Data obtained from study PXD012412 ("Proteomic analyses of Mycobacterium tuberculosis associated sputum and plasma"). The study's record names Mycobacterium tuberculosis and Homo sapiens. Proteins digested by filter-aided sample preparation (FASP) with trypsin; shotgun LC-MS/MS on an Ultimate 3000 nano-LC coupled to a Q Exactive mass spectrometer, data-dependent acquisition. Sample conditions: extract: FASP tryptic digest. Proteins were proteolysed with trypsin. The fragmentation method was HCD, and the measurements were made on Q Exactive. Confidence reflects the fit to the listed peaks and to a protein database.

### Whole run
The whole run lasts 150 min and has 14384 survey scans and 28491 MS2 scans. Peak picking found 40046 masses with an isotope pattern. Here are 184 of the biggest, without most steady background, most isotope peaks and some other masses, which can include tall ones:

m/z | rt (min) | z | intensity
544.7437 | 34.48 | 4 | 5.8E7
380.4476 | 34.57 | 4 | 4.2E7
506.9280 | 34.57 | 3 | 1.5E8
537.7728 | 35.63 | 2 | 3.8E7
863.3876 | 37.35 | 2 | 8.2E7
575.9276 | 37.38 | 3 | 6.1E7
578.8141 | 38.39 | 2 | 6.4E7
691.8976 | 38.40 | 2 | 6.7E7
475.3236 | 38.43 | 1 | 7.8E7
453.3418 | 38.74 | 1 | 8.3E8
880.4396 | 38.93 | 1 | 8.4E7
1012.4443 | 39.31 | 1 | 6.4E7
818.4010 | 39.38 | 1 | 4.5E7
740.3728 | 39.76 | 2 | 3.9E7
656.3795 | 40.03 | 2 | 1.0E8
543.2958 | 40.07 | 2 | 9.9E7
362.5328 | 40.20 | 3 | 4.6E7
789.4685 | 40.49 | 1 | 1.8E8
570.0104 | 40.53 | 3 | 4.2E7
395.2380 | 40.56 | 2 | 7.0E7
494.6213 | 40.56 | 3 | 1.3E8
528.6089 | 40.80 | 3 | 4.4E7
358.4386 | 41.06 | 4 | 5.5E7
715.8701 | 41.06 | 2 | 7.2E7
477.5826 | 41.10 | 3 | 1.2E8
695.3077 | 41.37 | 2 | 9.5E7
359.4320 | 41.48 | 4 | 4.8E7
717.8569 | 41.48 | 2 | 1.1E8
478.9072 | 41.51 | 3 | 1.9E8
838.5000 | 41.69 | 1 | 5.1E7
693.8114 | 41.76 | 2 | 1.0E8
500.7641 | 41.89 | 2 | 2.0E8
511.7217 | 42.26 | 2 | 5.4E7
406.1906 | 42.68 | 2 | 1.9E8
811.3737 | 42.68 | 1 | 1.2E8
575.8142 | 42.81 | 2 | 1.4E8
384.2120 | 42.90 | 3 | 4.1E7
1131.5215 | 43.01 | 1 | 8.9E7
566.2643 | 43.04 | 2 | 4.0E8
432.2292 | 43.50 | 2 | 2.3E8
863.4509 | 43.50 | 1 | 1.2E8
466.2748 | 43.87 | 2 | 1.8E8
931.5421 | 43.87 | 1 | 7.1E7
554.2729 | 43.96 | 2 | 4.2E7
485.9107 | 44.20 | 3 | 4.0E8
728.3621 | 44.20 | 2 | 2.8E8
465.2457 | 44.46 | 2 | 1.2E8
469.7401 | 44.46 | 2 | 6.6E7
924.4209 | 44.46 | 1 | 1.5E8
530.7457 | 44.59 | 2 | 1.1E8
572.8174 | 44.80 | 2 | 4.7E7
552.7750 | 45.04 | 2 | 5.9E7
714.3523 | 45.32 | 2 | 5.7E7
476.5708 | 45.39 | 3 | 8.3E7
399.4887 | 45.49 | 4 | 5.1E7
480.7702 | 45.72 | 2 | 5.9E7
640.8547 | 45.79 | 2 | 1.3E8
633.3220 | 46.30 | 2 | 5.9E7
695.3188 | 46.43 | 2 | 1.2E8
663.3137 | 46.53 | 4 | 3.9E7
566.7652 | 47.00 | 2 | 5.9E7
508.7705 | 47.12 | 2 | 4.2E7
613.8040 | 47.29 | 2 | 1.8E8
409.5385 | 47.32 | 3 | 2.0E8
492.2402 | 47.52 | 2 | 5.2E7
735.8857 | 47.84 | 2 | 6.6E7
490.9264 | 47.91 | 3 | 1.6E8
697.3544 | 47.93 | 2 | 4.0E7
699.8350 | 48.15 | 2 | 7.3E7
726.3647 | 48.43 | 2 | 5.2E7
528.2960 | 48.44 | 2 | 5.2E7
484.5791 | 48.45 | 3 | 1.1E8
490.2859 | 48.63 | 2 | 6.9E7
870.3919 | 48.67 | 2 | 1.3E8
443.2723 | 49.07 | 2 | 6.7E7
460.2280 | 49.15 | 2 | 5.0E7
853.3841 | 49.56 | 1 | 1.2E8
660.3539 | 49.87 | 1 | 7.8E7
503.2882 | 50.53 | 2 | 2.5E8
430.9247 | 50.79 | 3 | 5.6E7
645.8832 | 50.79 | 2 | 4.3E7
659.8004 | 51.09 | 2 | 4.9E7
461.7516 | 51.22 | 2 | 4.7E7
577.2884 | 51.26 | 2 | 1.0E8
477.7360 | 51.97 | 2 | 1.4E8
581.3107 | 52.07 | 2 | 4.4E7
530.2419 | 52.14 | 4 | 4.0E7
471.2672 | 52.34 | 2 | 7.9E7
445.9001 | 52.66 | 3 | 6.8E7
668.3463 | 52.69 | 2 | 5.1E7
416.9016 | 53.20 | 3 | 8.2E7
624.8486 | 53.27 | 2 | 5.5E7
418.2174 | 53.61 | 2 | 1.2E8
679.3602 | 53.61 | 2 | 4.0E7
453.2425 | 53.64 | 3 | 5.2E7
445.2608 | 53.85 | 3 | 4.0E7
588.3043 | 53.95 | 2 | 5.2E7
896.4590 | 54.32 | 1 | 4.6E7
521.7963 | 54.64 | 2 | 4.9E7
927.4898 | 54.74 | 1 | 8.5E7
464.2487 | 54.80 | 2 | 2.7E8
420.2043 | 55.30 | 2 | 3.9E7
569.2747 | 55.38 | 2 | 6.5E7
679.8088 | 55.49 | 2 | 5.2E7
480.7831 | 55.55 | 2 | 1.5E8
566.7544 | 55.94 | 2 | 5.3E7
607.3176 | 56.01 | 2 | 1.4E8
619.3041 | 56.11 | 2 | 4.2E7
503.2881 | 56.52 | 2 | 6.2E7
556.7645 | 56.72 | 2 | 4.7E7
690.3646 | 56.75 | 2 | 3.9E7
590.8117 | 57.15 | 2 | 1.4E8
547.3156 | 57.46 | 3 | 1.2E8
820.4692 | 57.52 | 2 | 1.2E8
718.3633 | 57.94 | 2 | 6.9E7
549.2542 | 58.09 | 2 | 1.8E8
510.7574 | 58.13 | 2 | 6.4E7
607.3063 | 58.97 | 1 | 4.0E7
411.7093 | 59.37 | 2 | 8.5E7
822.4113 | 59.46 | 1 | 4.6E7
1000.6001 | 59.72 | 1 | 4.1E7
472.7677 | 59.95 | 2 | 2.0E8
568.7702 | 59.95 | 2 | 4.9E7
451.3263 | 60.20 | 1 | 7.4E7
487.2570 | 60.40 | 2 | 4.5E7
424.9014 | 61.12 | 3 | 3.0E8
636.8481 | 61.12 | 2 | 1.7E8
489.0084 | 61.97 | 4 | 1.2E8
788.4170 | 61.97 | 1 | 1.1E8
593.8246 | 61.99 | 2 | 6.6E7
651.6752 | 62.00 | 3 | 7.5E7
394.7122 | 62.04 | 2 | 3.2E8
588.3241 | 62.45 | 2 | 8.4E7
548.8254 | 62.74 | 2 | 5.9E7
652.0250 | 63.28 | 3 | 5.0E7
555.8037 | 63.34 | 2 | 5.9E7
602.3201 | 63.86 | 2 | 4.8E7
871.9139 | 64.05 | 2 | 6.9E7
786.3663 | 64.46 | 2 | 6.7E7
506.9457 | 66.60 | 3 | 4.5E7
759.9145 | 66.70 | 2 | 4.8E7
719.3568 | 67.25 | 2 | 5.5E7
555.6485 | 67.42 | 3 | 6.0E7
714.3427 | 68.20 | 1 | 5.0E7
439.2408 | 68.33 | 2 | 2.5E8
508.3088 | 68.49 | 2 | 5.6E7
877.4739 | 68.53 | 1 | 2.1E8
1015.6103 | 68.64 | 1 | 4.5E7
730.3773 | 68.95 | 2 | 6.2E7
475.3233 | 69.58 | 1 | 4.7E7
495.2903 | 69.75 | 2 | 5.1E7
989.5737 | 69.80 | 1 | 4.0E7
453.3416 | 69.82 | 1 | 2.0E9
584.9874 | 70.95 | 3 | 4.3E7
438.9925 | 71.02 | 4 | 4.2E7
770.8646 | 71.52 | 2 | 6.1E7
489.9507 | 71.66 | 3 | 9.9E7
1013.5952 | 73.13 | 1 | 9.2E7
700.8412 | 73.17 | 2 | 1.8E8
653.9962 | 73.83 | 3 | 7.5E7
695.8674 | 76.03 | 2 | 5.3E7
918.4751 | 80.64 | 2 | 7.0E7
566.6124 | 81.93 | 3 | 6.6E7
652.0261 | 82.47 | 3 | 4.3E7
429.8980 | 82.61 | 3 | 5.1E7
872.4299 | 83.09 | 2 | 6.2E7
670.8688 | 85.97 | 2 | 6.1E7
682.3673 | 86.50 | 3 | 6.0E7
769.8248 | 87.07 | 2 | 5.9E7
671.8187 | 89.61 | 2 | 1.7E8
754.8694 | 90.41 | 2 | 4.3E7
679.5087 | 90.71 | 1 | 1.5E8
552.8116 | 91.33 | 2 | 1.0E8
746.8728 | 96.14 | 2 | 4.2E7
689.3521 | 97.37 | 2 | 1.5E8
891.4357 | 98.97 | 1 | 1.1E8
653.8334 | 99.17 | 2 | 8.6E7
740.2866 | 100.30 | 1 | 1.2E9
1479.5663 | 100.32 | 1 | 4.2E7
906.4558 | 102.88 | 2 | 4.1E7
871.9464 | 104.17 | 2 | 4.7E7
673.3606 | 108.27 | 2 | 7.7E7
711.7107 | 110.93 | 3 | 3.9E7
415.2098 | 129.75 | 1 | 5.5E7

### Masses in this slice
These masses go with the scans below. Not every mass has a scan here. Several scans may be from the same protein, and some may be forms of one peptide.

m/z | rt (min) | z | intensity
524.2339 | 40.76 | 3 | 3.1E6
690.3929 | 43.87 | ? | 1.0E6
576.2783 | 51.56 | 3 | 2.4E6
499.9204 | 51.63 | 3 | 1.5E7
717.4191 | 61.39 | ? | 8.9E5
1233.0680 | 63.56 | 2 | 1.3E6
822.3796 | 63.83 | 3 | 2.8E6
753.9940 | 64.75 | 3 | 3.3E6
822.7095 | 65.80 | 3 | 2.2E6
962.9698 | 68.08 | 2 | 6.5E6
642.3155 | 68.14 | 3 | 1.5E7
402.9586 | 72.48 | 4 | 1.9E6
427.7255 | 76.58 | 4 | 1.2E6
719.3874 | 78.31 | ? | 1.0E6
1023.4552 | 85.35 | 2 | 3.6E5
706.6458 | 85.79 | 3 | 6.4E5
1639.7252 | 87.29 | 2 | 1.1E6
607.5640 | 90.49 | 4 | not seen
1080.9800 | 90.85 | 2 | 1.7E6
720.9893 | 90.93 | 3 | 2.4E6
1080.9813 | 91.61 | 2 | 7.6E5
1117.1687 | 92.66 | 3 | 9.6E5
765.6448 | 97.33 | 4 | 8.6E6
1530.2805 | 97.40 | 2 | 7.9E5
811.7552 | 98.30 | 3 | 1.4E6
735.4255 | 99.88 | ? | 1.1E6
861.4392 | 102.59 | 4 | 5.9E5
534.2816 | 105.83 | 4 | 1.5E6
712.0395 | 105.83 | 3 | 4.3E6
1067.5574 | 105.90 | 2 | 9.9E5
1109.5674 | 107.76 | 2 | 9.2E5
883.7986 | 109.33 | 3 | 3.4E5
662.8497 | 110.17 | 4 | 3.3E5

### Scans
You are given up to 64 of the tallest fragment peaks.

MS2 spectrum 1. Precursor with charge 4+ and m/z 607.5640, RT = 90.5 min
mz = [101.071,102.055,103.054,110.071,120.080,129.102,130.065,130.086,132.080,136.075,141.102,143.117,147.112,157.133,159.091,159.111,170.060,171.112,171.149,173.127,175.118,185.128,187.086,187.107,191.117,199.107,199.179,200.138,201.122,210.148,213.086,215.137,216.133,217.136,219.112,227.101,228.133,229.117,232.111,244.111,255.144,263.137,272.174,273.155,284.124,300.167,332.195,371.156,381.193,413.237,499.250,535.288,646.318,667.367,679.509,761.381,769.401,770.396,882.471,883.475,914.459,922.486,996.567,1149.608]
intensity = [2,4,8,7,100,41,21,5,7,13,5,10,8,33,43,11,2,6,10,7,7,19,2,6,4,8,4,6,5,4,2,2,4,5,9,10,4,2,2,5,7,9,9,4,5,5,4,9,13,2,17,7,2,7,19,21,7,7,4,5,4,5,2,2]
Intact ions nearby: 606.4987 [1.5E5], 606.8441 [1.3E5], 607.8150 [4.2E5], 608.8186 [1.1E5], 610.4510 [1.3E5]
Best candidate: AILDKLHNLNSNWFPEGSKPF
Estimated confidence: 90%
Assignments:
mz,ion
263.137,y2
535.288,y5
761.381,y7
381.193,y7++
185.128,b2
413.237,b4
667.367,b12++
882.471,b15++
646.318,y6-H2O
157.133,a2
199.107,int PE-CO
200.138,int NL-CO
201.122,int LD-CO
216.133,int SK
227.101,int PE
228.133,int NL
229.117,int LD
255.144,int GSK-H2O
273.155,int GSK
284.124,int PEG
371.156,int PEGS
499.250,int PEGSK
102.055,immonium E
110.071,immonium H
120.080,immonium F
159.091,immonium W

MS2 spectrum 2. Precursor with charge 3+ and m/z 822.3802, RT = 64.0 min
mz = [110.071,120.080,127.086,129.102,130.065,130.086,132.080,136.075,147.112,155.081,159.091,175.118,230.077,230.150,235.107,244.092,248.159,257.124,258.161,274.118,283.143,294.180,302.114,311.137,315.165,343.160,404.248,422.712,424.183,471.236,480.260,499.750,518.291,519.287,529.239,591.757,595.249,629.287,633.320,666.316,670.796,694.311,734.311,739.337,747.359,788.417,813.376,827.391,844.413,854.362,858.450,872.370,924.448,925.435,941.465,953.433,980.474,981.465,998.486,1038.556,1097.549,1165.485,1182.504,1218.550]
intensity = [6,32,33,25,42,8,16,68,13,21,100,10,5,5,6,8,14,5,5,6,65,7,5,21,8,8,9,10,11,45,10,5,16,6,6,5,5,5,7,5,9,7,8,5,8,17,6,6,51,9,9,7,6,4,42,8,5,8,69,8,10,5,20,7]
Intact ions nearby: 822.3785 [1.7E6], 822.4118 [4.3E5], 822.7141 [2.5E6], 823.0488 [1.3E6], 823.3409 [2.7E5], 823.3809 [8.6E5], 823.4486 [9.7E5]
Best candidate: YFENGKDVNDWVGPPNDNGVTK
Estimated confidence: 99%
Assignments:
mz,ion
147.112,y1
248.159,y2
404.248,y4
518.291,y5
633.320,y6
747.359,y7
844.413,y8
422.712,y8++
941.465,y9
471.236,y9++
998.486,y10
499.750,y10++
1097.549,y11
311.137,b2
739.337,b6
854.362,b7
953.433,b8
1182.504,b10
591.757,b10++
129.102,y1-H2O
130.086,y1-NH3
230.150,y2-H2O
827.391,y8-NH3
924.448,y9-NH3
980.474,y10-H2O
981.465,y10-NH3
1165.485,b10-NH3
283.143,a2
925.435,a8
127.086,int GP-CO
155.081,int GP
230.077,int ND
244.092,int EN
274.118,int DW-CO
302.114,int DW
424.183,int PPND
595.249,int PPNDNG
120.080,immonium F
136.075,immonium Y
159.091,immonium W

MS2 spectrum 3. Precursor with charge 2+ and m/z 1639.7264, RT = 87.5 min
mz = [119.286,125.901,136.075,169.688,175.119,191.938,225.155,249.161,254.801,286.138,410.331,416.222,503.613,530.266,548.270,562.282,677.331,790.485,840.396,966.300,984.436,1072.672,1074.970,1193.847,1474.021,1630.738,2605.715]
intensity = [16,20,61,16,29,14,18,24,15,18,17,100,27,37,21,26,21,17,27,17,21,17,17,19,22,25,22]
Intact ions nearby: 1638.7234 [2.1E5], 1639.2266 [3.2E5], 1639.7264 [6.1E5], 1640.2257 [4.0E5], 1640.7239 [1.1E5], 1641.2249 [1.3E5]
Best candidate: IYVDAVINHMCGNAVSAGTSSTCGSYFNPGSR
Estimated confidence: 60%
Assignments:
mz,ion
175.119,y1
416.222,y4
530.266,y5
677.331,y6
840.396,y7
984.436,y9
562.282,b5
249.161,a2
1630.738,precursor-H2O++
286.138,int VDA
136.075,immonium Y

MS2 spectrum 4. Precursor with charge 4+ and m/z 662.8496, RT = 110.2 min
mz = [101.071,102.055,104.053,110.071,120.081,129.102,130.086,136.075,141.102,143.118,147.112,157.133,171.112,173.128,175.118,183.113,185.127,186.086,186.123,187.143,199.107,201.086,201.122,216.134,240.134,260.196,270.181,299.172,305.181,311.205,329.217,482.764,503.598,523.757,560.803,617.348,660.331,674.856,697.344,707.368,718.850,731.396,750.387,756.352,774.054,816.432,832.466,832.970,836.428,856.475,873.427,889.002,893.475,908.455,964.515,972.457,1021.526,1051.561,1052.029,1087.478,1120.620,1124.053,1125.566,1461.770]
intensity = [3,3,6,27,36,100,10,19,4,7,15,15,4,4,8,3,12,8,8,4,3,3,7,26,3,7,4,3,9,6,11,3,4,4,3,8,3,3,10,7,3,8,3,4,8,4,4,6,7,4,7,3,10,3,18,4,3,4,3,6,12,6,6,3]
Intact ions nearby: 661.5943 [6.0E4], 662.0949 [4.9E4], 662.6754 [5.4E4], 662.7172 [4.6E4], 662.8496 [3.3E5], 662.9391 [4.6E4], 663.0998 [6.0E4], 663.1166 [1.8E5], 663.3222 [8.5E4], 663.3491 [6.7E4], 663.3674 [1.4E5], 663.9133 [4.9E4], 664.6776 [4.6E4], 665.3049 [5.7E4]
Best candidate: SKIAEYMNHLIDIGVAGFRLDASK
Estimated confidence: 50%
Also possible: SKIAEYMNHLIDIGVAGFRIDASK (prob. 50%)
These differ only by I and L, which have the same mass.
Assignments (first sequence):
mz,ion
147.112,y1
305.181,y3
893.475,y8
964.515,y9
482.764,y9++
1120.620,y11
560.803,y11++
617.348,y12++
674.856,y13++
731.396,y14++
856.475,y16++
707.368,y19+++
750.387,y20+++
774.054,y21+++
216.134,b2
329.217,b3
129.102,y1-H2O
130.086,y1-NH3
1051.561,y19-H2O++
1052.029,y19-NH3++
199.107,b2-NH3
311.205,b3-H2O
143.118,int IG-CO
157.133,int IA-CO
171.112,int IG
185.127,int IA
201.086,int AE
270.181,int IGV
102.055,immonium E
104.053,immonium M
110.071,immonium H
120.081,immonium F
136.075,immonium Y

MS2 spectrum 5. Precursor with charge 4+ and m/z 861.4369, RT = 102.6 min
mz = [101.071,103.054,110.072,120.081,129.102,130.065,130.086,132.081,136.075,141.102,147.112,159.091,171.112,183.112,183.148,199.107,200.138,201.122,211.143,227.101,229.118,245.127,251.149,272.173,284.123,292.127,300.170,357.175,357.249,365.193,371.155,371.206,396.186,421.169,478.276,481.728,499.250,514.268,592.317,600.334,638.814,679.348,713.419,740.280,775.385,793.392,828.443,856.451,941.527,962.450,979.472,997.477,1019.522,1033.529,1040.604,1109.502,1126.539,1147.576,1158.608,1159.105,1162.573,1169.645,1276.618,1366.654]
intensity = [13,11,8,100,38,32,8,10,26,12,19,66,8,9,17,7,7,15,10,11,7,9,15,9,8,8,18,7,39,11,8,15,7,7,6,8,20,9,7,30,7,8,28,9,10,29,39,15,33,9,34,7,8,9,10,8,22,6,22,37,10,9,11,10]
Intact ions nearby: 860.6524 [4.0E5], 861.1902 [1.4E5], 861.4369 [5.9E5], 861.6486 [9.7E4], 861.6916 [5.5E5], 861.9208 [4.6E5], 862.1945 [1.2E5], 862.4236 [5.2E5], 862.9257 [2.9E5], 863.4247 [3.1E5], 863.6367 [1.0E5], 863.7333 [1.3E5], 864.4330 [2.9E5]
Best candidate: LHNLNSNWFPEGSKPFIYQEVIDLGGEPIK via the M+1 peak
Estimated confidence: 65%
Also possible: LHNLNSNWFPEGSKPFIYQ(deam)EVIDLGGEPIK (prob. 20%)
Deamidation and a 13C precursor both add about 1 Da.
Assignments (first sequence):
mz,ion
147.112,y1
357.249,y3
600.334,y6
713.419,y7
828.443,y8
941.527,y9
1040.604,y10
1169.645,y11
1158.608,y21++
251.149,b2
365.193,b3
478.276,b4
592.317,b5
679.348,b6
793.392,b7
979.472,b8
1126.539,b9
129.102,y1-H2O
130.086,y1-NH3
775.385,b7-H2O
962.450,b8-NH3
481.728,b8-NH3++
171.112,int LG
183.148,int PI-CO
199.107,int PE-CO
201.122,int EV-CO
211.143,int PI
227.101,int PE
229.118,int EV
245.127,int FP
284.123,int PEG
292.127,int YQ
357.175,int QEV
371.155,int PEGS
421.169,int YQE
499.250,int PEGSK
101.071,immonium Q
110.072,immonium H
120.081,immonium F
136.075,immonium Y
159.091,immonium W
1159.105,y21++ iso1

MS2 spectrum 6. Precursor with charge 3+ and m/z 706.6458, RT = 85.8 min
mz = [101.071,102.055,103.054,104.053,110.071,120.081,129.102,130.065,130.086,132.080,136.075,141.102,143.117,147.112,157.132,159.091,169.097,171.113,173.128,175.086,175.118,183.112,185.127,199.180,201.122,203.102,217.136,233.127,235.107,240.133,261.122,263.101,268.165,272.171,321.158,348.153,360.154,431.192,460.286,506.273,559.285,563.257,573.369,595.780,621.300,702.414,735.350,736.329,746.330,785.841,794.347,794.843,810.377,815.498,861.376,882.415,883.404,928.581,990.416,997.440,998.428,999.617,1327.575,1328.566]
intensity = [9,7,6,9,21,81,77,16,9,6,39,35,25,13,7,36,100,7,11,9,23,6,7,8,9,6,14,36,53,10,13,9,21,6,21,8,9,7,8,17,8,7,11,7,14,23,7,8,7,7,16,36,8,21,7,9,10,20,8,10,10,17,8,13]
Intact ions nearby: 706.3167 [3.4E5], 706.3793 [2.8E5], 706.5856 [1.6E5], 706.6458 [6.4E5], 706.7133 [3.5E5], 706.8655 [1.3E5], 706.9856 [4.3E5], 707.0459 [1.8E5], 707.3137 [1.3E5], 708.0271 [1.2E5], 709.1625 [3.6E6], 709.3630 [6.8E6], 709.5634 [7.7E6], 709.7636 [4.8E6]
Best candidate: DFPAVPYSGWDFNDGK(lac)CK
Estimated confidence: 65%
Assignments:
mz,ion
147.112,y1
736.329,y6
883.404,y7
998.428,y8
1328.566,y11
794.843,y13++
263.101,b2
360.154,b3
431.192,b4
129.102,y1-H2O
130.086,y1-NH3
785.841,y13-H2O++
235.107,a2
268.165,int PAV
348.153,int PYS
120.081,immonium F
136.075,immonium Y
159.091,immonium W

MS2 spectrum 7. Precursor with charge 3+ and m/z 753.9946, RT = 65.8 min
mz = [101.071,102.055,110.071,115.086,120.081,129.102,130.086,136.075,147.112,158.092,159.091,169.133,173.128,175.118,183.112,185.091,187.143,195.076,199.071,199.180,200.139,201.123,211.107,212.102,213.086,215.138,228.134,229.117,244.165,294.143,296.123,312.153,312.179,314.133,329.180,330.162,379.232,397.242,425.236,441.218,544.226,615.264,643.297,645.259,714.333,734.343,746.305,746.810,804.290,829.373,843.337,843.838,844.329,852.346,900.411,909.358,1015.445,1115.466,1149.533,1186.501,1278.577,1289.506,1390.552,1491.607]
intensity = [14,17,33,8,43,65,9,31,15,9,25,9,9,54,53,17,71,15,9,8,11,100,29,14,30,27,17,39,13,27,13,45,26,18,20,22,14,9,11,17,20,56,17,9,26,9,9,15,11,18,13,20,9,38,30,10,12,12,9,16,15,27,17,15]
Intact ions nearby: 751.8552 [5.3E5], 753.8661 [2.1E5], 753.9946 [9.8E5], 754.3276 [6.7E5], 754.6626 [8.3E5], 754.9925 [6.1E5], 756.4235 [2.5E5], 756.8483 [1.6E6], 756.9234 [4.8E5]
Best candidate: EVTINPDTTCGNDWVC(pam)EHR
Estimated confidence: 75%
Assignments:
mz,ion
175.118,y1
312.179,y2
441.218,y3
615.264,y4
714.333,y5
900.411,y6
1015.445,y7
1186.501,y9
1289.506,y10
645.259,y10++
1390.552,y11
1491.607,y12
746.305,y12++
852.346,y14++
909.358,y15++
229.117,b2
330.162,b3
158.092,y1-NH3
843.337,y14-H2O++
843.838,y14-NH3++
211.107,b2-H2O
312.153,b3-H2O
425.236,b4-H2O
102.055,a1
201.123,a2
185.091,int PD-CO
187.143,int TI-CO
200.139,int IN-CO
212.102,int NP
213.086,int PD
215.138,int TI
228.134,int IN
296.123,int PDT-H2O
314.133,int PDT
329.180,int TIN
110.071,immonium H
159.091,immonium W
746.810,y12++ iso1

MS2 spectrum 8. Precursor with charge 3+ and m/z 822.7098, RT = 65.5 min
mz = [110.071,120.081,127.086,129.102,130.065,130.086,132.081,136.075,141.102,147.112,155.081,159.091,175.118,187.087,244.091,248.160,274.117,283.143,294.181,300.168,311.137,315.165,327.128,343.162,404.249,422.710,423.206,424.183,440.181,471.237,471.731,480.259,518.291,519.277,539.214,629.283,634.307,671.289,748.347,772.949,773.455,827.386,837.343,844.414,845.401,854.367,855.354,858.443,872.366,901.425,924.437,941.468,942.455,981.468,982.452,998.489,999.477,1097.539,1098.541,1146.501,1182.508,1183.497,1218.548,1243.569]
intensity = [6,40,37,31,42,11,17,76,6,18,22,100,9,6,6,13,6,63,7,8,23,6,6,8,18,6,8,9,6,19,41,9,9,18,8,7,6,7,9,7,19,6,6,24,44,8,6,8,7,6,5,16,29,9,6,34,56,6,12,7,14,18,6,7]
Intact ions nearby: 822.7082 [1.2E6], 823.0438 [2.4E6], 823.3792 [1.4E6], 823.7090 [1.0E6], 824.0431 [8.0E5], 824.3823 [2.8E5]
Against scan 2, this peptide measures about 0.99 Da heavier. Recurring here: that scan's b2, b7, b10, y1, y2 and y4. Shifted by that mass, divided by the ion's charge: that scan's y5 to 519.277, y6 to 634.307, y7 to 748.347, y8 to 845.401, y8++ to 423.206.
Best candidate: YFENGKDVNDWVGPPNDN(deam)GVTK
Estimated confidence: 95%
Assignments:
mz,ion
147.112,y1
248.160,y2
404.249,y4
519.277,y5
634.307,y6
748.347,y7
845.401,y8
423.206,y8++
942.455,y9
471.731,y9++
999.477,y10
1098.541,y11
311.137,b2
440.181,b3
854.367,b7
1182.508,b10
129.102,y1-H2O
130.086,y1-NH3
827.386,y8-H2O
924.437,y9-H2O
981.468,y10-H2O
982.452,y10-NH3
837.343,b7-NH3
283.143,a2
127.086,int GP-CO
155.081,int GP
244.091,int EN
300.168,int NGK
327.128,int PND
424.183,int PPND
120.081,immonium F
136.075,immonium Y
159.091,immonium W

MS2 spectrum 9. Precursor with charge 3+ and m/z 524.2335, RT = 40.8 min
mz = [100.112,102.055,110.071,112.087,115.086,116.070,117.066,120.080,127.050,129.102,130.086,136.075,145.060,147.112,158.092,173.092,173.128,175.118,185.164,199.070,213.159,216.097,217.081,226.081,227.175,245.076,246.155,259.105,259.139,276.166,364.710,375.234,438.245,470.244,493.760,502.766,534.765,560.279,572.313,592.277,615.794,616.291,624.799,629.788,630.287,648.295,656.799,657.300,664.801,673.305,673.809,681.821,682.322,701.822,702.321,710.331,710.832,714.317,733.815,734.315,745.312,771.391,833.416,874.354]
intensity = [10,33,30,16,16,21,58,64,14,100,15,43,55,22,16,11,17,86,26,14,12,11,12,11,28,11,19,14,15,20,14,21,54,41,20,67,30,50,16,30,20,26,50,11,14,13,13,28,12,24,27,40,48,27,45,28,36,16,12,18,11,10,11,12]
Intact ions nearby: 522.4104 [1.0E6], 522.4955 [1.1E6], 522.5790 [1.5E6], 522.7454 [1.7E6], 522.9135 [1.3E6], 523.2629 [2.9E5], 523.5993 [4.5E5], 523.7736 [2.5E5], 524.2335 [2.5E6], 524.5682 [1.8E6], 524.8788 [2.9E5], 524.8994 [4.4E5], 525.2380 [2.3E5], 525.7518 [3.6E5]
Best candidate: SGNEDEFRNM(ox)VTR
Estimated confidence: 99%
Assignments:
mz,ion
175.118,y1
276.166,y2
375.234,y3
470.244,y7++
534.765,y8++
592.277,y9++
656.799,y10++
145.060,b2
259.105,b3
158.092,y1-NH3
259.139,y2-NH3
572.313,y5-CH4SO
438.245,y7-CH4SO++
502.766,y8-CH4SO++
560.279,y9-CH4SO++
624.799,y10-CH4SO++
733.815,y12-NH3++
127.050,b2-H2O
117.066,a2
102.055,immonium E
112.087,immonium R-NH3
120.080,immonium F
734.315,y12-NH3++ iso1

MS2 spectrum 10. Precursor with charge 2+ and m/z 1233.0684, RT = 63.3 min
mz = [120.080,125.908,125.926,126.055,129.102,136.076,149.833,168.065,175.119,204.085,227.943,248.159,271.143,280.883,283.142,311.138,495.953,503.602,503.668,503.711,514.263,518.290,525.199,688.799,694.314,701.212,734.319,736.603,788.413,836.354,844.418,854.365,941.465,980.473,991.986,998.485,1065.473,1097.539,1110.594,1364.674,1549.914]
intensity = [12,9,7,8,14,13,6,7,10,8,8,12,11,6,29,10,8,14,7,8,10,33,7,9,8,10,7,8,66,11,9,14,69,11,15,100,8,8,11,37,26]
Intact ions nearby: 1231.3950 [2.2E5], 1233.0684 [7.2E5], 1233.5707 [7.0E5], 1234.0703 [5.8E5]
The same neutral mass as scan 2, at another charge. Shared peaks include that scan's b2, b7, y2, y5, y8, y9 and y10.
Best candidate: YFENGKDVNDWVGPPNDNGVTK
Estimated confidence: 90%
Assignments:
mz,ion
248.159,y2
518.290,y5
844.418,y8
941.465,y9
998.485,y10
311.138,b2
854.365,b7
129.102,y1-H2O
980.473,y10-H2O
836.354,b7-H2O
283.142,a2
120.080,immonium F
136.076,immonium Y

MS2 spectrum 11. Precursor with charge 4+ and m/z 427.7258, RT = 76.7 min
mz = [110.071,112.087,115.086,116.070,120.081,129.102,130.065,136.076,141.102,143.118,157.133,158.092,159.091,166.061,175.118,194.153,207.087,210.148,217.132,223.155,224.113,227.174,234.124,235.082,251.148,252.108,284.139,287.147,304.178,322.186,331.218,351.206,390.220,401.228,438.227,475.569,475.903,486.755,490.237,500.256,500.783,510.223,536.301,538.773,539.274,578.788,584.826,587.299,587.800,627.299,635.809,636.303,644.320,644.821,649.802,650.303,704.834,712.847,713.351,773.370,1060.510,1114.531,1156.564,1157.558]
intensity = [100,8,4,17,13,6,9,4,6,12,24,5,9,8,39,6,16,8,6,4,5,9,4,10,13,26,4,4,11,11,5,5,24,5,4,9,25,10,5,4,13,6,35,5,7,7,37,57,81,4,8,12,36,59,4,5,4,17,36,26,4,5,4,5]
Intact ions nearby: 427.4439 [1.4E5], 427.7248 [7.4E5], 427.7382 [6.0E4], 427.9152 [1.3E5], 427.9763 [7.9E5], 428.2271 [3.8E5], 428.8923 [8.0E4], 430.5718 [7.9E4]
Best candidate: VAIHNPFRPWWER
Estimated confidence: 99%
Assignments:
mz,ion
175.118,y1
490.237,y3
773.370,y5
538.773,y7++
587.299,y8++
644.320,y9++
712.847,y10++
475.569,y10+++
158.092,y1-NH3
1156.564,y8-NH3
578.788,y8-NH3++
635.809,y9-NH3++
143.118,a2
322.186,int AIH
401.228,int PFR
110.071,immonium H
112.087,immonium R-NH3
120.081,immonium F
159.091,immonium W
587.800,y8++ iso1
1157.558,y8-NH3 iso1

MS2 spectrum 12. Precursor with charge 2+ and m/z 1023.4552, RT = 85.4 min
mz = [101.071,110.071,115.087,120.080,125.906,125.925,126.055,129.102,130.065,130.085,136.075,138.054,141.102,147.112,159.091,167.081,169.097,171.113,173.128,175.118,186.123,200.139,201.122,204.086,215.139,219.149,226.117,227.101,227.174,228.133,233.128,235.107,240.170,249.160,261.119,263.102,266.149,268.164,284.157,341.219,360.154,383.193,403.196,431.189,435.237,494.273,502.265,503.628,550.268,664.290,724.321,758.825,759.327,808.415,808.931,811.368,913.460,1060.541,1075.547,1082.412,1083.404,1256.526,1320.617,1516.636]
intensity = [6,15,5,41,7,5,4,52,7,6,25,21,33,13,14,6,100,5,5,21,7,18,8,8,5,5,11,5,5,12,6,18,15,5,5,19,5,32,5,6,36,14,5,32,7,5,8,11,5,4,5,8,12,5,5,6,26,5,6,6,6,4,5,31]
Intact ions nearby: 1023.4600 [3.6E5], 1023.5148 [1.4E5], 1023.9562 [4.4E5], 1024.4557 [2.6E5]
Best candidate: DFPAVPYSGWDFNDGKCK
Estimated confidence: 99%
Assignments:
mz,ion
147.112,y1
435.237,y4
550.268,y5
811.368,y7
1256.526,y11
1516.636,y13
758.825,y13++
263.102,b2
360.154,b3
431.189,b4
129.102,y1-H2O
130.085,y1-NH3
235.107,a2
403.196,a4
268.164,int PAV
120.080,immonium F
136.075,immonium Y
159.091,immonium W
759.327,y13++ iso1

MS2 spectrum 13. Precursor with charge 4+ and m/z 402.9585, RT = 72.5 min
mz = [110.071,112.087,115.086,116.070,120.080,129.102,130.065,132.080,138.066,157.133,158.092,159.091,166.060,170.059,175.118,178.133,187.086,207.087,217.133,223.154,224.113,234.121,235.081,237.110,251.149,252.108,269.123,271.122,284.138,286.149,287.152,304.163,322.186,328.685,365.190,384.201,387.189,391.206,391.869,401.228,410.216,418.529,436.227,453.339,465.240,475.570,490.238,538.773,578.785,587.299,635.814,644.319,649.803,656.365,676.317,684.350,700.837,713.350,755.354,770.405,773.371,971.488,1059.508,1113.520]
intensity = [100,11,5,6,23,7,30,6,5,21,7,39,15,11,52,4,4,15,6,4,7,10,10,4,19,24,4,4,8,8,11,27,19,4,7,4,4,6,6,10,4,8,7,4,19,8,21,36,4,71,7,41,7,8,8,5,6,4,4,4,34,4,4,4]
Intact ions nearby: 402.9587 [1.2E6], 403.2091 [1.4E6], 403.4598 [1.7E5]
Compared with scan 11, the neutral mass is about 99.07 Da lighter. The peaks in common include that scan's y1, y3, y5, y7++, y8++, y9++ and y10+++.
Best candidate: AIHNPFRPWWER
Estimated confidence: 99%
Assignments:
mz,ion
175.118,y1
304.163,y2
490.238,y3
676.317,y4
773.371,y5
387.189,y5++
465.240,y6++
538.773,y7++
587.299,y8++
391.869,y8+++
644.319,y9++
475.570,y10+++
322.186,b3
436.227,b4
158.092,y1-NH3
286.149,y2-H2O
237.110,y3-NH3++
755.354,y5-H2O
1059.508,y7-NH3
578.785,y8-NH3++
410.216,b7-NH3++
157.133,a2
223.154,int IH-CO
224.113,int HN-CO
251.149,int IH
252.108,int HN
284.138,int PW
365.190,int IHN
401.228,int PFR
110.071,immonium H
112.087,immonium R-NH3
120.080,immonium F
159.091,immonium W

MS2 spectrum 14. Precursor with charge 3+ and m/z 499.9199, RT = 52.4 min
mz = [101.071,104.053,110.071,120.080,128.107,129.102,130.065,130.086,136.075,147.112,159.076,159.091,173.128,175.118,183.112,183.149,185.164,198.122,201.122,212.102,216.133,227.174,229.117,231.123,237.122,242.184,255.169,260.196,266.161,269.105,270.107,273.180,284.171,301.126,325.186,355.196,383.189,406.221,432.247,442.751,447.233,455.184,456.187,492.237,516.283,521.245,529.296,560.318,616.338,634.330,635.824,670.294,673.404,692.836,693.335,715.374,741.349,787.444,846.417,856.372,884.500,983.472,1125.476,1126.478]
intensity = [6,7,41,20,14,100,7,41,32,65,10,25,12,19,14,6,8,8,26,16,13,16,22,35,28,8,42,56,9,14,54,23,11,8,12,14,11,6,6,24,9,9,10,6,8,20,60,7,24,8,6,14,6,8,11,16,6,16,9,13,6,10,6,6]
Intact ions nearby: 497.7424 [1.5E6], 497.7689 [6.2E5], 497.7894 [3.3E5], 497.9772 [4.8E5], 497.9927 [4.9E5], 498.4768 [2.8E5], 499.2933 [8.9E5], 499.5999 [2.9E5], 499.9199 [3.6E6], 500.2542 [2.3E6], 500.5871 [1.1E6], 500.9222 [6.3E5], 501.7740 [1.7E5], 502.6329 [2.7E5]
Best candidate: LDASKHMWPGDIK
Estimated confidence: 50%
Also possible: IDASKHMWPGDIK (prob. 50%)
These differ only by I and L, which have the same mass.
Assignments (first sequence):
mz,ion
147.112,y1
260.196,y2
432.247,y4
529.296,y5
715.374,y6
846.417,y7
983.472,y8
492.237,y8++
692.836,y12++
229.117,b2
129.102,y1-H2O
130.086,y1-NH3
242.184,y2-H2O
634.330,b6-H2O
383.189,b7-H2O++
201.122,a2
270.107,int PGD
455.184,int HMW
456.187,int WPGD
104.053,immonium M
110.071,immonium H
159.091,immonium W
693.335,y12++ iso1

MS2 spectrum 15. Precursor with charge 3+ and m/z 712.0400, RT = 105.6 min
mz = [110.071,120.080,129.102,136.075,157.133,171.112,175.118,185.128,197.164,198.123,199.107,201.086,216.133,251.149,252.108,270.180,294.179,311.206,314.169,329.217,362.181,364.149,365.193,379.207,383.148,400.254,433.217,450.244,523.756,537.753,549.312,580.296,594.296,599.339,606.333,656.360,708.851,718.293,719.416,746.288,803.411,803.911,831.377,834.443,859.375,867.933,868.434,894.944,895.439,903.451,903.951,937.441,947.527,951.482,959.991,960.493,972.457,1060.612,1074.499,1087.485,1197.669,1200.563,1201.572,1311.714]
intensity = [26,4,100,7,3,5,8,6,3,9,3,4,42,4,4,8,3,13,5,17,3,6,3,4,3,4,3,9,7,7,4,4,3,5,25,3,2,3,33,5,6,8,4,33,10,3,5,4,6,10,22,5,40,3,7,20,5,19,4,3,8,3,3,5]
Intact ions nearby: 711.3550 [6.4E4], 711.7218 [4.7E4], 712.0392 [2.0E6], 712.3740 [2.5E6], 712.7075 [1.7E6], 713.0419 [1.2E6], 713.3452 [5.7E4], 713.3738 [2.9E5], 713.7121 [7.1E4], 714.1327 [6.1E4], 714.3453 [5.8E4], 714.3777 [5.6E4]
Best candidate: SKIAEYMNHLIDIGVAGFR
Estimated confidence: 99%
Assignments:
mz,ion
175.118,y1
379.207,y3
450.244,y4
549.312,y5
606.333,y6
719.416,y7
834.443,y8
947.527,y9
1060.612,y10
1197.669,y11
599.339,y11++
1311.714,y12
656.360,y12++
803.411,y14++
867.933,y15++
903.451,y16++
959.991,y17++
216.133,b2
329.217,b3
400.254,b4
937.441,b8
1074.499,b9
537.753,b9++
594.296,b10++
362.181,y3-NH3
433.217,y4-NH3
894.944,y16-NH3++
951.482,y17-NH3++
198.123,b2-H2O
199.107,b2-NH3
311.206,b3-H2O
157.133,int IA-CO
171.112,int IG
185.128,int IA
201.086,int AE
251.149,int HL
252.108,int NH
270.180,int IGV
314.169,int IAE
364.149,int AEY
365.193,int NHL
383.148,int MNH
110.071,immonium H
120.080,immonium F
136.075,immonium Y
803.911,y14++ iso1
868.434,y15++ iso1
895.439,y16-NH3++ iso1

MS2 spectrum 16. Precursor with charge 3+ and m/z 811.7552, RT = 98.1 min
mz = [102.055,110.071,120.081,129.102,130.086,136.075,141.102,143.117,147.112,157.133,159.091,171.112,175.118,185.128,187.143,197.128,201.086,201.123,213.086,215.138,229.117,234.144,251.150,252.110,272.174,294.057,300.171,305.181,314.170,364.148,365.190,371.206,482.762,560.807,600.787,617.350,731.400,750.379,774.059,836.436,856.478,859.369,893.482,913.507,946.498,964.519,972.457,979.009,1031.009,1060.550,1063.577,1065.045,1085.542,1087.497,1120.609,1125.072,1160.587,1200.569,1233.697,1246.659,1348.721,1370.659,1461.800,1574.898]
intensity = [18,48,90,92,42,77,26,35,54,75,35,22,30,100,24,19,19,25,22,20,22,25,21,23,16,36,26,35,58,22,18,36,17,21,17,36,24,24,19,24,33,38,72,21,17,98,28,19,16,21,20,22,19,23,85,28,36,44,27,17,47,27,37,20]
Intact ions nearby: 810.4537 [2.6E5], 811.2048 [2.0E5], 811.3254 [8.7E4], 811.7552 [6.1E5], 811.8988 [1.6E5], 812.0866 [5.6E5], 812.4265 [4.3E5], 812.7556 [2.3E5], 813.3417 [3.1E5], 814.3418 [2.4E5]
Best candidate: IAEYMNHLIDIGVAGFRLDASK
Estimated confidence: 50%
Also possible: IAEYMNHLIDIGVAGFRIDASK (prob. 50%)
These differ only by I and L, which have the same mass.
Assignments (first sequence):
mz,ion
147.112,y1
234.144,y2
305.181,y3
893.482,y8
964.519,y9
482.762,y9++
1063.577,y10
1120.609,y11
560.807,y11++
1233.697,y12
617.350,y12++
1348.721,y13
1461.800,y14
731.400,y14++
1574.898,y15
856.478,y16++
979.009,y18++
1060.550,y19++
1125.072,y20++
750.379,y20+++
1160.587,y21++
774.059,y21+++
185.128,b2
314.170,b3
859.369,b7
972.457,b8
1085.542,b9
1200.569,b10
600.787,b10++
1065.045,b19++
129.102,y1-H2O
130.086,y1-NH3
946.498,y9-H2O
157.133,a2
143.117,int IG-CO
171.112,int IG
201.086,int AE
201.123,int ID-CO
229.117,int ID
251.150,int HL
252.110,int NH
364.148,int AEY
365.190,int NHL
102.055,immonium E
110.071,immonium H
120.081,immonium F
136.075,immonium Y

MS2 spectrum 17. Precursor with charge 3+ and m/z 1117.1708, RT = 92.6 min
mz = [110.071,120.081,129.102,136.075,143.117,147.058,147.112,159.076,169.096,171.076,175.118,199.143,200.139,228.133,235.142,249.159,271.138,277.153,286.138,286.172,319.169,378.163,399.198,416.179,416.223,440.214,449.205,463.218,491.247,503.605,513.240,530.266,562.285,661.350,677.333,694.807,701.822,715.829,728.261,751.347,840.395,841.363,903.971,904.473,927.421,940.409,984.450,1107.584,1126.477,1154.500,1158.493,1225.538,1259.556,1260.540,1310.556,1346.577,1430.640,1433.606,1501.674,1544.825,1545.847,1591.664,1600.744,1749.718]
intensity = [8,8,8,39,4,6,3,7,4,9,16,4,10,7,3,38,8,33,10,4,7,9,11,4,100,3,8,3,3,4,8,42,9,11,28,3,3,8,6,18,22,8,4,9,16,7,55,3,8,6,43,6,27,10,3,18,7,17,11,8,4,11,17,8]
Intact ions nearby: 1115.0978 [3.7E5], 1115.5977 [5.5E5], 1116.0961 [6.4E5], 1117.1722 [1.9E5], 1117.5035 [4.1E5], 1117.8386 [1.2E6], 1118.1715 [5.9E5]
Best candidate: IYVDAVINHMCGNAVSAGTSSTC(pam)GSYFNPGSR
Estimated confidence: 90%
Assignments:
mz,ion
175.118,y1
319.169,y3
416.223,y4
530.266,y5
677.333,y6
840.395,y7
927.421,y8
984.450,y9
1158.493,y10
1259.556,y11
1346.577,y12
1433.606,y13
1591.664,y15
1749.718,y17
277.153,b2
491.247,b4
562.285,b5
661.350,b6
1430.640,b13
715.829,b13++
1501.674,b14
751.347,b14++
1600.744,b15
399.198,y4-NH3
513.240,y5-NH3
249.159,a2
159.076,int SA
200.139,int IN-CO
228.133,int IN
286.138,int VDA
378.163,int YVD
110.071,immonium H
120.081,immonium F
136.075,immonium Y

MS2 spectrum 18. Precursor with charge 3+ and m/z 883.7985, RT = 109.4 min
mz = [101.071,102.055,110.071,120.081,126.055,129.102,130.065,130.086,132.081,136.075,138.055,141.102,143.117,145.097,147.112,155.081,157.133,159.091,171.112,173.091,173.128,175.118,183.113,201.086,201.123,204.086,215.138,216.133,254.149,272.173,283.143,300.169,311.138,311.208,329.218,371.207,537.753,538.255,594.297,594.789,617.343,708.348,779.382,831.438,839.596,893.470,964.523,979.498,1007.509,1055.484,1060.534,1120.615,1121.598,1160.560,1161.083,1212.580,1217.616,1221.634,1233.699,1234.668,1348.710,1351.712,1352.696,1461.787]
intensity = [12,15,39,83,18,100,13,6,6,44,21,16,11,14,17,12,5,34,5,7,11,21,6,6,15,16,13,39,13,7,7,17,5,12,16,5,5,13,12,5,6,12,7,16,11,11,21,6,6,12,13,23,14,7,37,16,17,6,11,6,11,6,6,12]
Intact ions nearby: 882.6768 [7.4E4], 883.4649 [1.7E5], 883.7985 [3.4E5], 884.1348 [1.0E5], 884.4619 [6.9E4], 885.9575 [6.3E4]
Best candidate: SKIAEYMNHLIDIGVAGFRLDASK via the M+1 peak
Estimated confidence: 45%
Also possible: SKIAEYMNHLIDIGVAGFRIDASK via the M+1 peak (prob. 45%)
These differ only by I and L, which have the same mass.
Assignments (first sequence):
mz,ion
147.112,y1
893.470,y8
964.523,y9
1120.615,y11
1233.699,y12
617.343,y12++
1348.710,y13
1461.787,y14
1060.534,y19++
216.133,b2
329.218,b3
537.753,b9++
594.297,b10++
708.348,b12++
129.102,y1-H2O
130.086,y1-NH3
311.208,b3-H2O
102.055,immonium E
110.071,immonium H
120.081,immonium F
136.075,immonium Y
538.255,b9++ iso1

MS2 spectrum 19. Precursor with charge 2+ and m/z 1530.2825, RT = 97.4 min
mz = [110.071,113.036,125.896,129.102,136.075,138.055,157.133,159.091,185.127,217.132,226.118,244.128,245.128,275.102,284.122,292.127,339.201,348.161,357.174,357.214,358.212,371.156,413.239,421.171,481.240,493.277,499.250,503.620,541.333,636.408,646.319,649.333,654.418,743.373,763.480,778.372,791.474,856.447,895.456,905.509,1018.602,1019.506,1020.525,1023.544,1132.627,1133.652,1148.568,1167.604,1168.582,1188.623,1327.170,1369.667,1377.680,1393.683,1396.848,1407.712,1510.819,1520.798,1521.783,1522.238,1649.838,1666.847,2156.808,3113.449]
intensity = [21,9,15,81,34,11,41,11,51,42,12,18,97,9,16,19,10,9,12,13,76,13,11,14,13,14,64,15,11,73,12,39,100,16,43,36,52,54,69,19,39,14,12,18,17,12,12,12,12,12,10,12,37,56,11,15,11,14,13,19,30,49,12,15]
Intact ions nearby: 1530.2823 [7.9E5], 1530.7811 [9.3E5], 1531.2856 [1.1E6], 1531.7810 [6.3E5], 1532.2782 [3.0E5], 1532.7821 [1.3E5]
Relative to scan 1, this peptide measures about 632.32 Da heavier. Recurring here: scan 1's b2 and b4. Shifted by that mass: scan 1's y2 to 895.456 (y7 here), y5 to 1167.604 (y10 here), y7 to 1393.683 (y12 here).
Best candidate: AILDKLHNLNSNWFPEGSKPFIYQEV
Estimated confidence: 90%
Assignments:
mz,ion
895.456,y7
1023.544,y8
1167.604,y10
1393.683,y12
185.127,b2
413.239,b4
541.333,b5
654.418,b6
791.474,b7
905.509,b8
1018.602,b9
1132.627,b10
1666.847,b14
357.174,y3-H2O
636.408,b6-H2O
1649.838,b14-NH3
157.133,a2
763.480,a7
1521.783,precursor-NH3++
217.132,int FP-CO
244.128,int DK
245.128,int FP
284.122,int PEG
292.127,int YQ
357.214,int LDK
358.212,int PFI
371.156,int PEGS
421.171,int YQE
499.250,int PEGSK
649.333,int PFIYQ
778.372,int PFIYQE
110.071,immonium H
136.075,immonium Y
159.091,immonium W

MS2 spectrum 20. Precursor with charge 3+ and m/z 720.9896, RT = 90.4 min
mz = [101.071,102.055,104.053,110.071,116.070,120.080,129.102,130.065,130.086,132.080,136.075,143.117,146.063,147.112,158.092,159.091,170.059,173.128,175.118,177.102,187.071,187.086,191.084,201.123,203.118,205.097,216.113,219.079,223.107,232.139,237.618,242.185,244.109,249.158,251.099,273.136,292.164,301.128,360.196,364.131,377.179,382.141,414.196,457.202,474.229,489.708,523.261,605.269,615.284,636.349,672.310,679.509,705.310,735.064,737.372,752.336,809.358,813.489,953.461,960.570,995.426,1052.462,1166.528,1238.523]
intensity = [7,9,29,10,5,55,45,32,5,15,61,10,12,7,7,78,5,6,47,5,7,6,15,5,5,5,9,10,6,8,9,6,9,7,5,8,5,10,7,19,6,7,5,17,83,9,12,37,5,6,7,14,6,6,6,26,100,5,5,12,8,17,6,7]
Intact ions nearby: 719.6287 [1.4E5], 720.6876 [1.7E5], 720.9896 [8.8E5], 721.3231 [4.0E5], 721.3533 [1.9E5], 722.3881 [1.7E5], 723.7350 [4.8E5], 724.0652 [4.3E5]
Best candidate: MSYLKNWGEGWGFMPSDR
Estimated confidence: 99%
Assignments:
mz,ion
175.118,y1
377.179,y3
474.229,y4
237.618,y4++
605.269,y5
752.336,y6
809.358,y7
1052.462,y9
1238.523,y11
219.079,b2
382.141,b3
1166.528,b10
705.310,b12++
158.092,y1-NH3
457.202,y4-NH3
489.708,y8-NH3++
364.131,b3-H2O
191.084,a2
177.102,int GF-CO
187.071,int GE
205.097,int GF
216.113,int WG-CO
242.185,int LK
244.109,int WG
273.136,int NW-CO
301.128,int NW
102.055,immonium E
104.053,immonium M
120.080,immonium F
136.075,immonium Y
159.091,immonium W

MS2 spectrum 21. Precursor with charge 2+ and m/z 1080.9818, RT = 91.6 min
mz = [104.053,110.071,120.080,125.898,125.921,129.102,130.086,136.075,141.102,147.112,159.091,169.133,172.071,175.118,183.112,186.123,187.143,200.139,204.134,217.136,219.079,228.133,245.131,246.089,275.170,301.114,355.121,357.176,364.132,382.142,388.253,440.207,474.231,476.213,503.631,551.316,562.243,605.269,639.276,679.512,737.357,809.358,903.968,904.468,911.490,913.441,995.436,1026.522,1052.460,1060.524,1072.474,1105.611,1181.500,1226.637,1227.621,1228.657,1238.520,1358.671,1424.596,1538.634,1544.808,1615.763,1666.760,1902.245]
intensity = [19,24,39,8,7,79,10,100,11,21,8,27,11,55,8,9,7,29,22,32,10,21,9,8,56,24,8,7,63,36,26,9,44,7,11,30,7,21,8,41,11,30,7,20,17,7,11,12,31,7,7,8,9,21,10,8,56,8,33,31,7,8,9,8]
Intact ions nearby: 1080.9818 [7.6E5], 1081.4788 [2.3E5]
The same neutral mass as scan 20, at another charge. Shared peaks include scan 20's b2, b3, y1, y4, y5, y7, y9 and y11.
Best candidate: MSYLKNWGEGWGFMPSDR
Estimated confidence: 99%
Assignments:
mz,ion
175.118,y1
474.231,y4
605.269,y5
809.358,y7
995.436,y8
1052.460,y9
1181.500,y10
1238.520,y11
1424.596,y12
1538.634,y13
219.079,b2
382.142,b3
737.357,b6
364.132,b3-H2O
1072.474,precursor-NH3++
104.053,immonium M
120.080,immonium F
136.075,immonium Y
159.091,immonium W

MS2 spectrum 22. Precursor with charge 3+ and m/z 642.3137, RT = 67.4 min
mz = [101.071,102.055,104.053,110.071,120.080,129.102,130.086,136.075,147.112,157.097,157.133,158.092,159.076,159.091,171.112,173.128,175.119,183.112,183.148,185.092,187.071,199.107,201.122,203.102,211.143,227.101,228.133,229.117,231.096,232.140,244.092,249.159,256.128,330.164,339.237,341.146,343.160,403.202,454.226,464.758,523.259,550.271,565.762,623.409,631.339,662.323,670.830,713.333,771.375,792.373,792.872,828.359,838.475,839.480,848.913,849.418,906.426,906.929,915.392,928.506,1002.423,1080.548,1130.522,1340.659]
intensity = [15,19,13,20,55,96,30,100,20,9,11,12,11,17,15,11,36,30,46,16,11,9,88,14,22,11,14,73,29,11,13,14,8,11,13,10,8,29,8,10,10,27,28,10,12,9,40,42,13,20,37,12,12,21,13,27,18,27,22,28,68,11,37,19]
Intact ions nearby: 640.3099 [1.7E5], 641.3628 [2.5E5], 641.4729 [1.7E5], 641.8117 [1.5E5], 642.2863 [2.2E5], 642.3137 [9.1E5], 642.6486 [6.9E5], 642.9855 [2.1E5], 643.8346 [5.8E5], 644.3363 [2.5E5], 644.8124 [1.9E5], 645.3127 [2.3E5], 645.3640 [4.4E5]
Best candidate: IDLGGEPIKSSDYFGNGR
Estimated confidence: 99%
Assignments:
mz,ion
175.119,y1
232.140,y2
403.202,y4
550.271,y5
713.333,y6
828.359,y7
915.392,y8
1002.423,y9
1130.522,y10
565.762,y10++
1340.659,y12
670.830,y12++
792.373,y15++
848.913,y16++
906.426,y17++
229.117,b2
158.092,y1-NH3
662.323,y12-NH3++
1080.548,b11-NH3
201.122,a2
159.076,int GE-CO
171.112,int LG
183.148,int PI-CO
187.071,int GE
199.107,int EP-CO
211.143,int PI
227.101,int EP
228.133,int LGG
244.092,int GGE
339.237,int PIK
341.146,int GGEP
343.160,int DLGG
102.055,immonium E
120.080,immonium F
136.075,immonium Y
792.872,y15++ iso1
906.929,y17++ iso1

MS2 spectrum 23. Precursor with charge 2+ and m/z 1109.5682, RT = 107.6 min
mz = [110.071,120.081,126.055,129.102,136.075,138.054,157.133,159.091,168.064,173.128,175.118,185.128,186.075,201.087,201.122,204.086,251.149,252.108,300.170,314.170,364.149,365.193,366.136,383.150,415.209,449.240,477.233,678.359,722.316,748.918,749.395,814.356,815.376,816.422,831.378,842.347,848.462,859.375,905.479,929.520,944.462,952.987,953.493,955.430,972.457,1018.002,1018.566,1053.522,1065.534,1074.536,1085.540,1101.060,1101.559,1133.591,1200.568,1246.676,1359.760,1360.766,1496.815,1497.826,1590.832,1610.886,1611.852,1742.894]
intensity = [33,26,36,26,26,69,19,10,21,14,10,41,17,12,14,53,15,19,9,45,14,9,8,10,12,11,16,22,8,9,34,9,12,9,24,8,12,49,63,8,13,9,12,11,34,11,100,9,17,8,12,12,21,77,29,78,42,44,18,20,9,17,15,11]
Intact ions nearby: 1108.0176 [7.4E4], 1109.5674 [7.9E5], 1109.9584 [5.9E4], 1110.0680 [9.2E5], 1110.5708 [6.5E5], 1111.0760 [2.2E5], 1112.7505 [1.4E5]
Best candidate: IAEYMNHLIDIGVAGFRLDA
Estimated confidence: 50%
Also possible: IAEYMNHLIDIGVAGFRIDA (prob. 50%)
These differ only by I and L, which have the same mass.
Assignments (first sequence):
mz,ion
678.359,y6
749.395,y7
848.462,y8
905.479,y9
1018.566,y10
1133.591,y11
1246.676,y12
1359.760,y13
1496.815,y14
748.918,y14++
952.987,y17++
185.128,b2
314.170,b3
477.233,b4
722.316,b6
859.375,b7
972.457,b8
1085.540,b9
1200.568,b10
842.347,b7-NH3
955.430,b8-NH3
157.133,a2
449.240,a4
831.378,a7
944.462,a8
1101.060,precursor-NH3++
201.087,int AE
251.149,int HL
252.108,int NH
364.149,int AEY
365.193,int NHL
383.150,int MNH
110.071,immonium H
120.081,immonium F
136.075,immonium Y
953.493,y17++ iso1
1101.559,precursor-NH3++ iso1
1360.766,y13 iso1
1497.826,y14 iso1

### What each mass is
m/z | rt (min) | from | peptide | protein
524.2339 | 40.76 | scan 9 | SGNEDEFRNM(ox)VTR | AMY1A (or a close relative)
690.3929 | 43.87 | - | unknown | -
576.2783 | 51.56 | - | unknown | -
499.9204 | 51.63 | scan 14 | LDASKHMWPGDIK (I or L uncertain) | AMY1A (or a close relative)
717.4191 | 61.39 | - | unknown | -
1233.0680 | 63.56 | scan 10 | YFENGKDVNDWVGPPNDNGVTK | AMY1A
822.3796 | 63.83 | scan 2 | YFENGKDVNDWVGPPNDNGVTK | AMY1A
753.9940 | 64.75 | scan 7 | EVTINPDTTCGNDWVC(pam)EHR (uncertain) | AMY1A (or a close relative), if the peptide is right
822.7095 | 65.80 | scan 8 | YFENGKDVNDWVGPPNDN(deam)GVTK | AMY1A
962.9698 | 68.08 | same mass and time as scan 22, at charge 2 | IDLGGEPIKSSDYFGNGR | AMY1A (or a close relative)
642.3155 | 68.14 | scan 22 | IDLGGEPIKSSDYFGNGR | AMY1A (or a close relative)
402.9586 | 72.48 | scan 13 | AIHNPFRPWWER | AMY1A (or a close relative)
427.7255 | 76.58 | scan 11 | VAIHNPFRPWWER | AMY1A (or a close relative)
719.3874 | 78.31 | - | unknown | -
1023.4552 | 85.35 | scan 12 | DFPAVPYSGWDFNDGKCK | AMY1A (or a close relative)
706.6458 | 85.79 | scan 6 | DFPAVPYSGWDFNDGK(lac)CK (uncertain) | AMY1A (or a close relative), if the peptide is right
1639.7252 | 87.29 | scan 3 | IYVDAVINHMCGNAVSAGTSSTCGSYFNPGSR (uncertain) | AMY1A (or a close relative), if the peptide is right
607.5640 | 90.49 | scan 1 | AILDKLHNLNSNWFPEGSKPF | AMY1A
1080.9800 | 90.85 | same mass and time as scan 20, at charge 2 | MSYLKNWGEGWGFMPSDR | AMY1A (or a close relative)
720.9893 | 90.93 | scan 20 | MSYLKNWGEGWGFMPSDR | AMY1A (or a close relative)
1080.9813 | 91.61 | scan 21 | MSYLKNWGEGWGFMPSDR | AMY1A (or a close relative)
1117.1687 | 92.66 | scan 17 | IYVDAVINHMCGNAVSAGTSSTC(pam)GSYFNPGSR | AMY1A (or a close relative)
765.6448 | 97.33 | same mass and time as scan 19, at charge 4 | AILDKLHNLNSNWFPEGSKPFIYQEV | AMY1A
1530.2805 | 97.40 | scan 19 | AILDKLHNLNSNWFPEGSKPFIYQEV | AMY1A
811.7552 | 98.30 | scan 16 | IAEYMNHLIDIGVAGFRLDASK (I or L uncertain) | AMY1A (or a close relative)
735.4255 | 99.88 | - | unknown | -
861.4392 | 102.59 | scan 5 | LHNLNSNWFPEGSKPFIYQEVIDLGGEPIK via the M+1 peak (uncertain) | AMY1A
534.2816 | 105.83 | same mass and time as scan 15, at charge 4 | SKIAEYMNHLIDIGVAGFR | AMY1A (or a close relative)
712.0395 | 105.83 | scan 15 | SKIAEYMNHLIDIGVAGFR | AMY1A (or a close relative)
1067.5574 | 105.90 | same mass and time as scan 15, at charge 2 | SKIAEYMNHLIDIGVAGFR | AMY1A (or a close relative)
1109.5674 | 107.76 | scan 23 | IAEYMNHLIDIGVAGFRLDA (I or L uncertain) | AMY1A (or a close relative)
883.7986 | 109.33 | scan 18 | SKIAEYMNHLIDIGVAGFRLDASK via the M+1 peak (I or L uncertain) | AMY1A (or a close relative)
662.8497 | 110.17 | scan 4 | SKIAEYMNHLIDIGVAGFRLDASK (I or L uncertain) | AMY1A (or a close relative)

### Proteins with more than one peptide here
- Scans 1, 2, 4, 5, 8, 9, 10, 11, 12, 13, 14, 15, 16, 17, 18, 19, 20, 21, 22 and 23: 16 peptides of Alpha-amylase 1A (AMY1A, P0DUB6). These scans cover residues 64-76, 88-100, 108-157, 192-267, 289-306 and 362-383 of its 511 residues. 12 of the peptides could also come from a close relative. Scans 3, 6 and 7 may belong here too.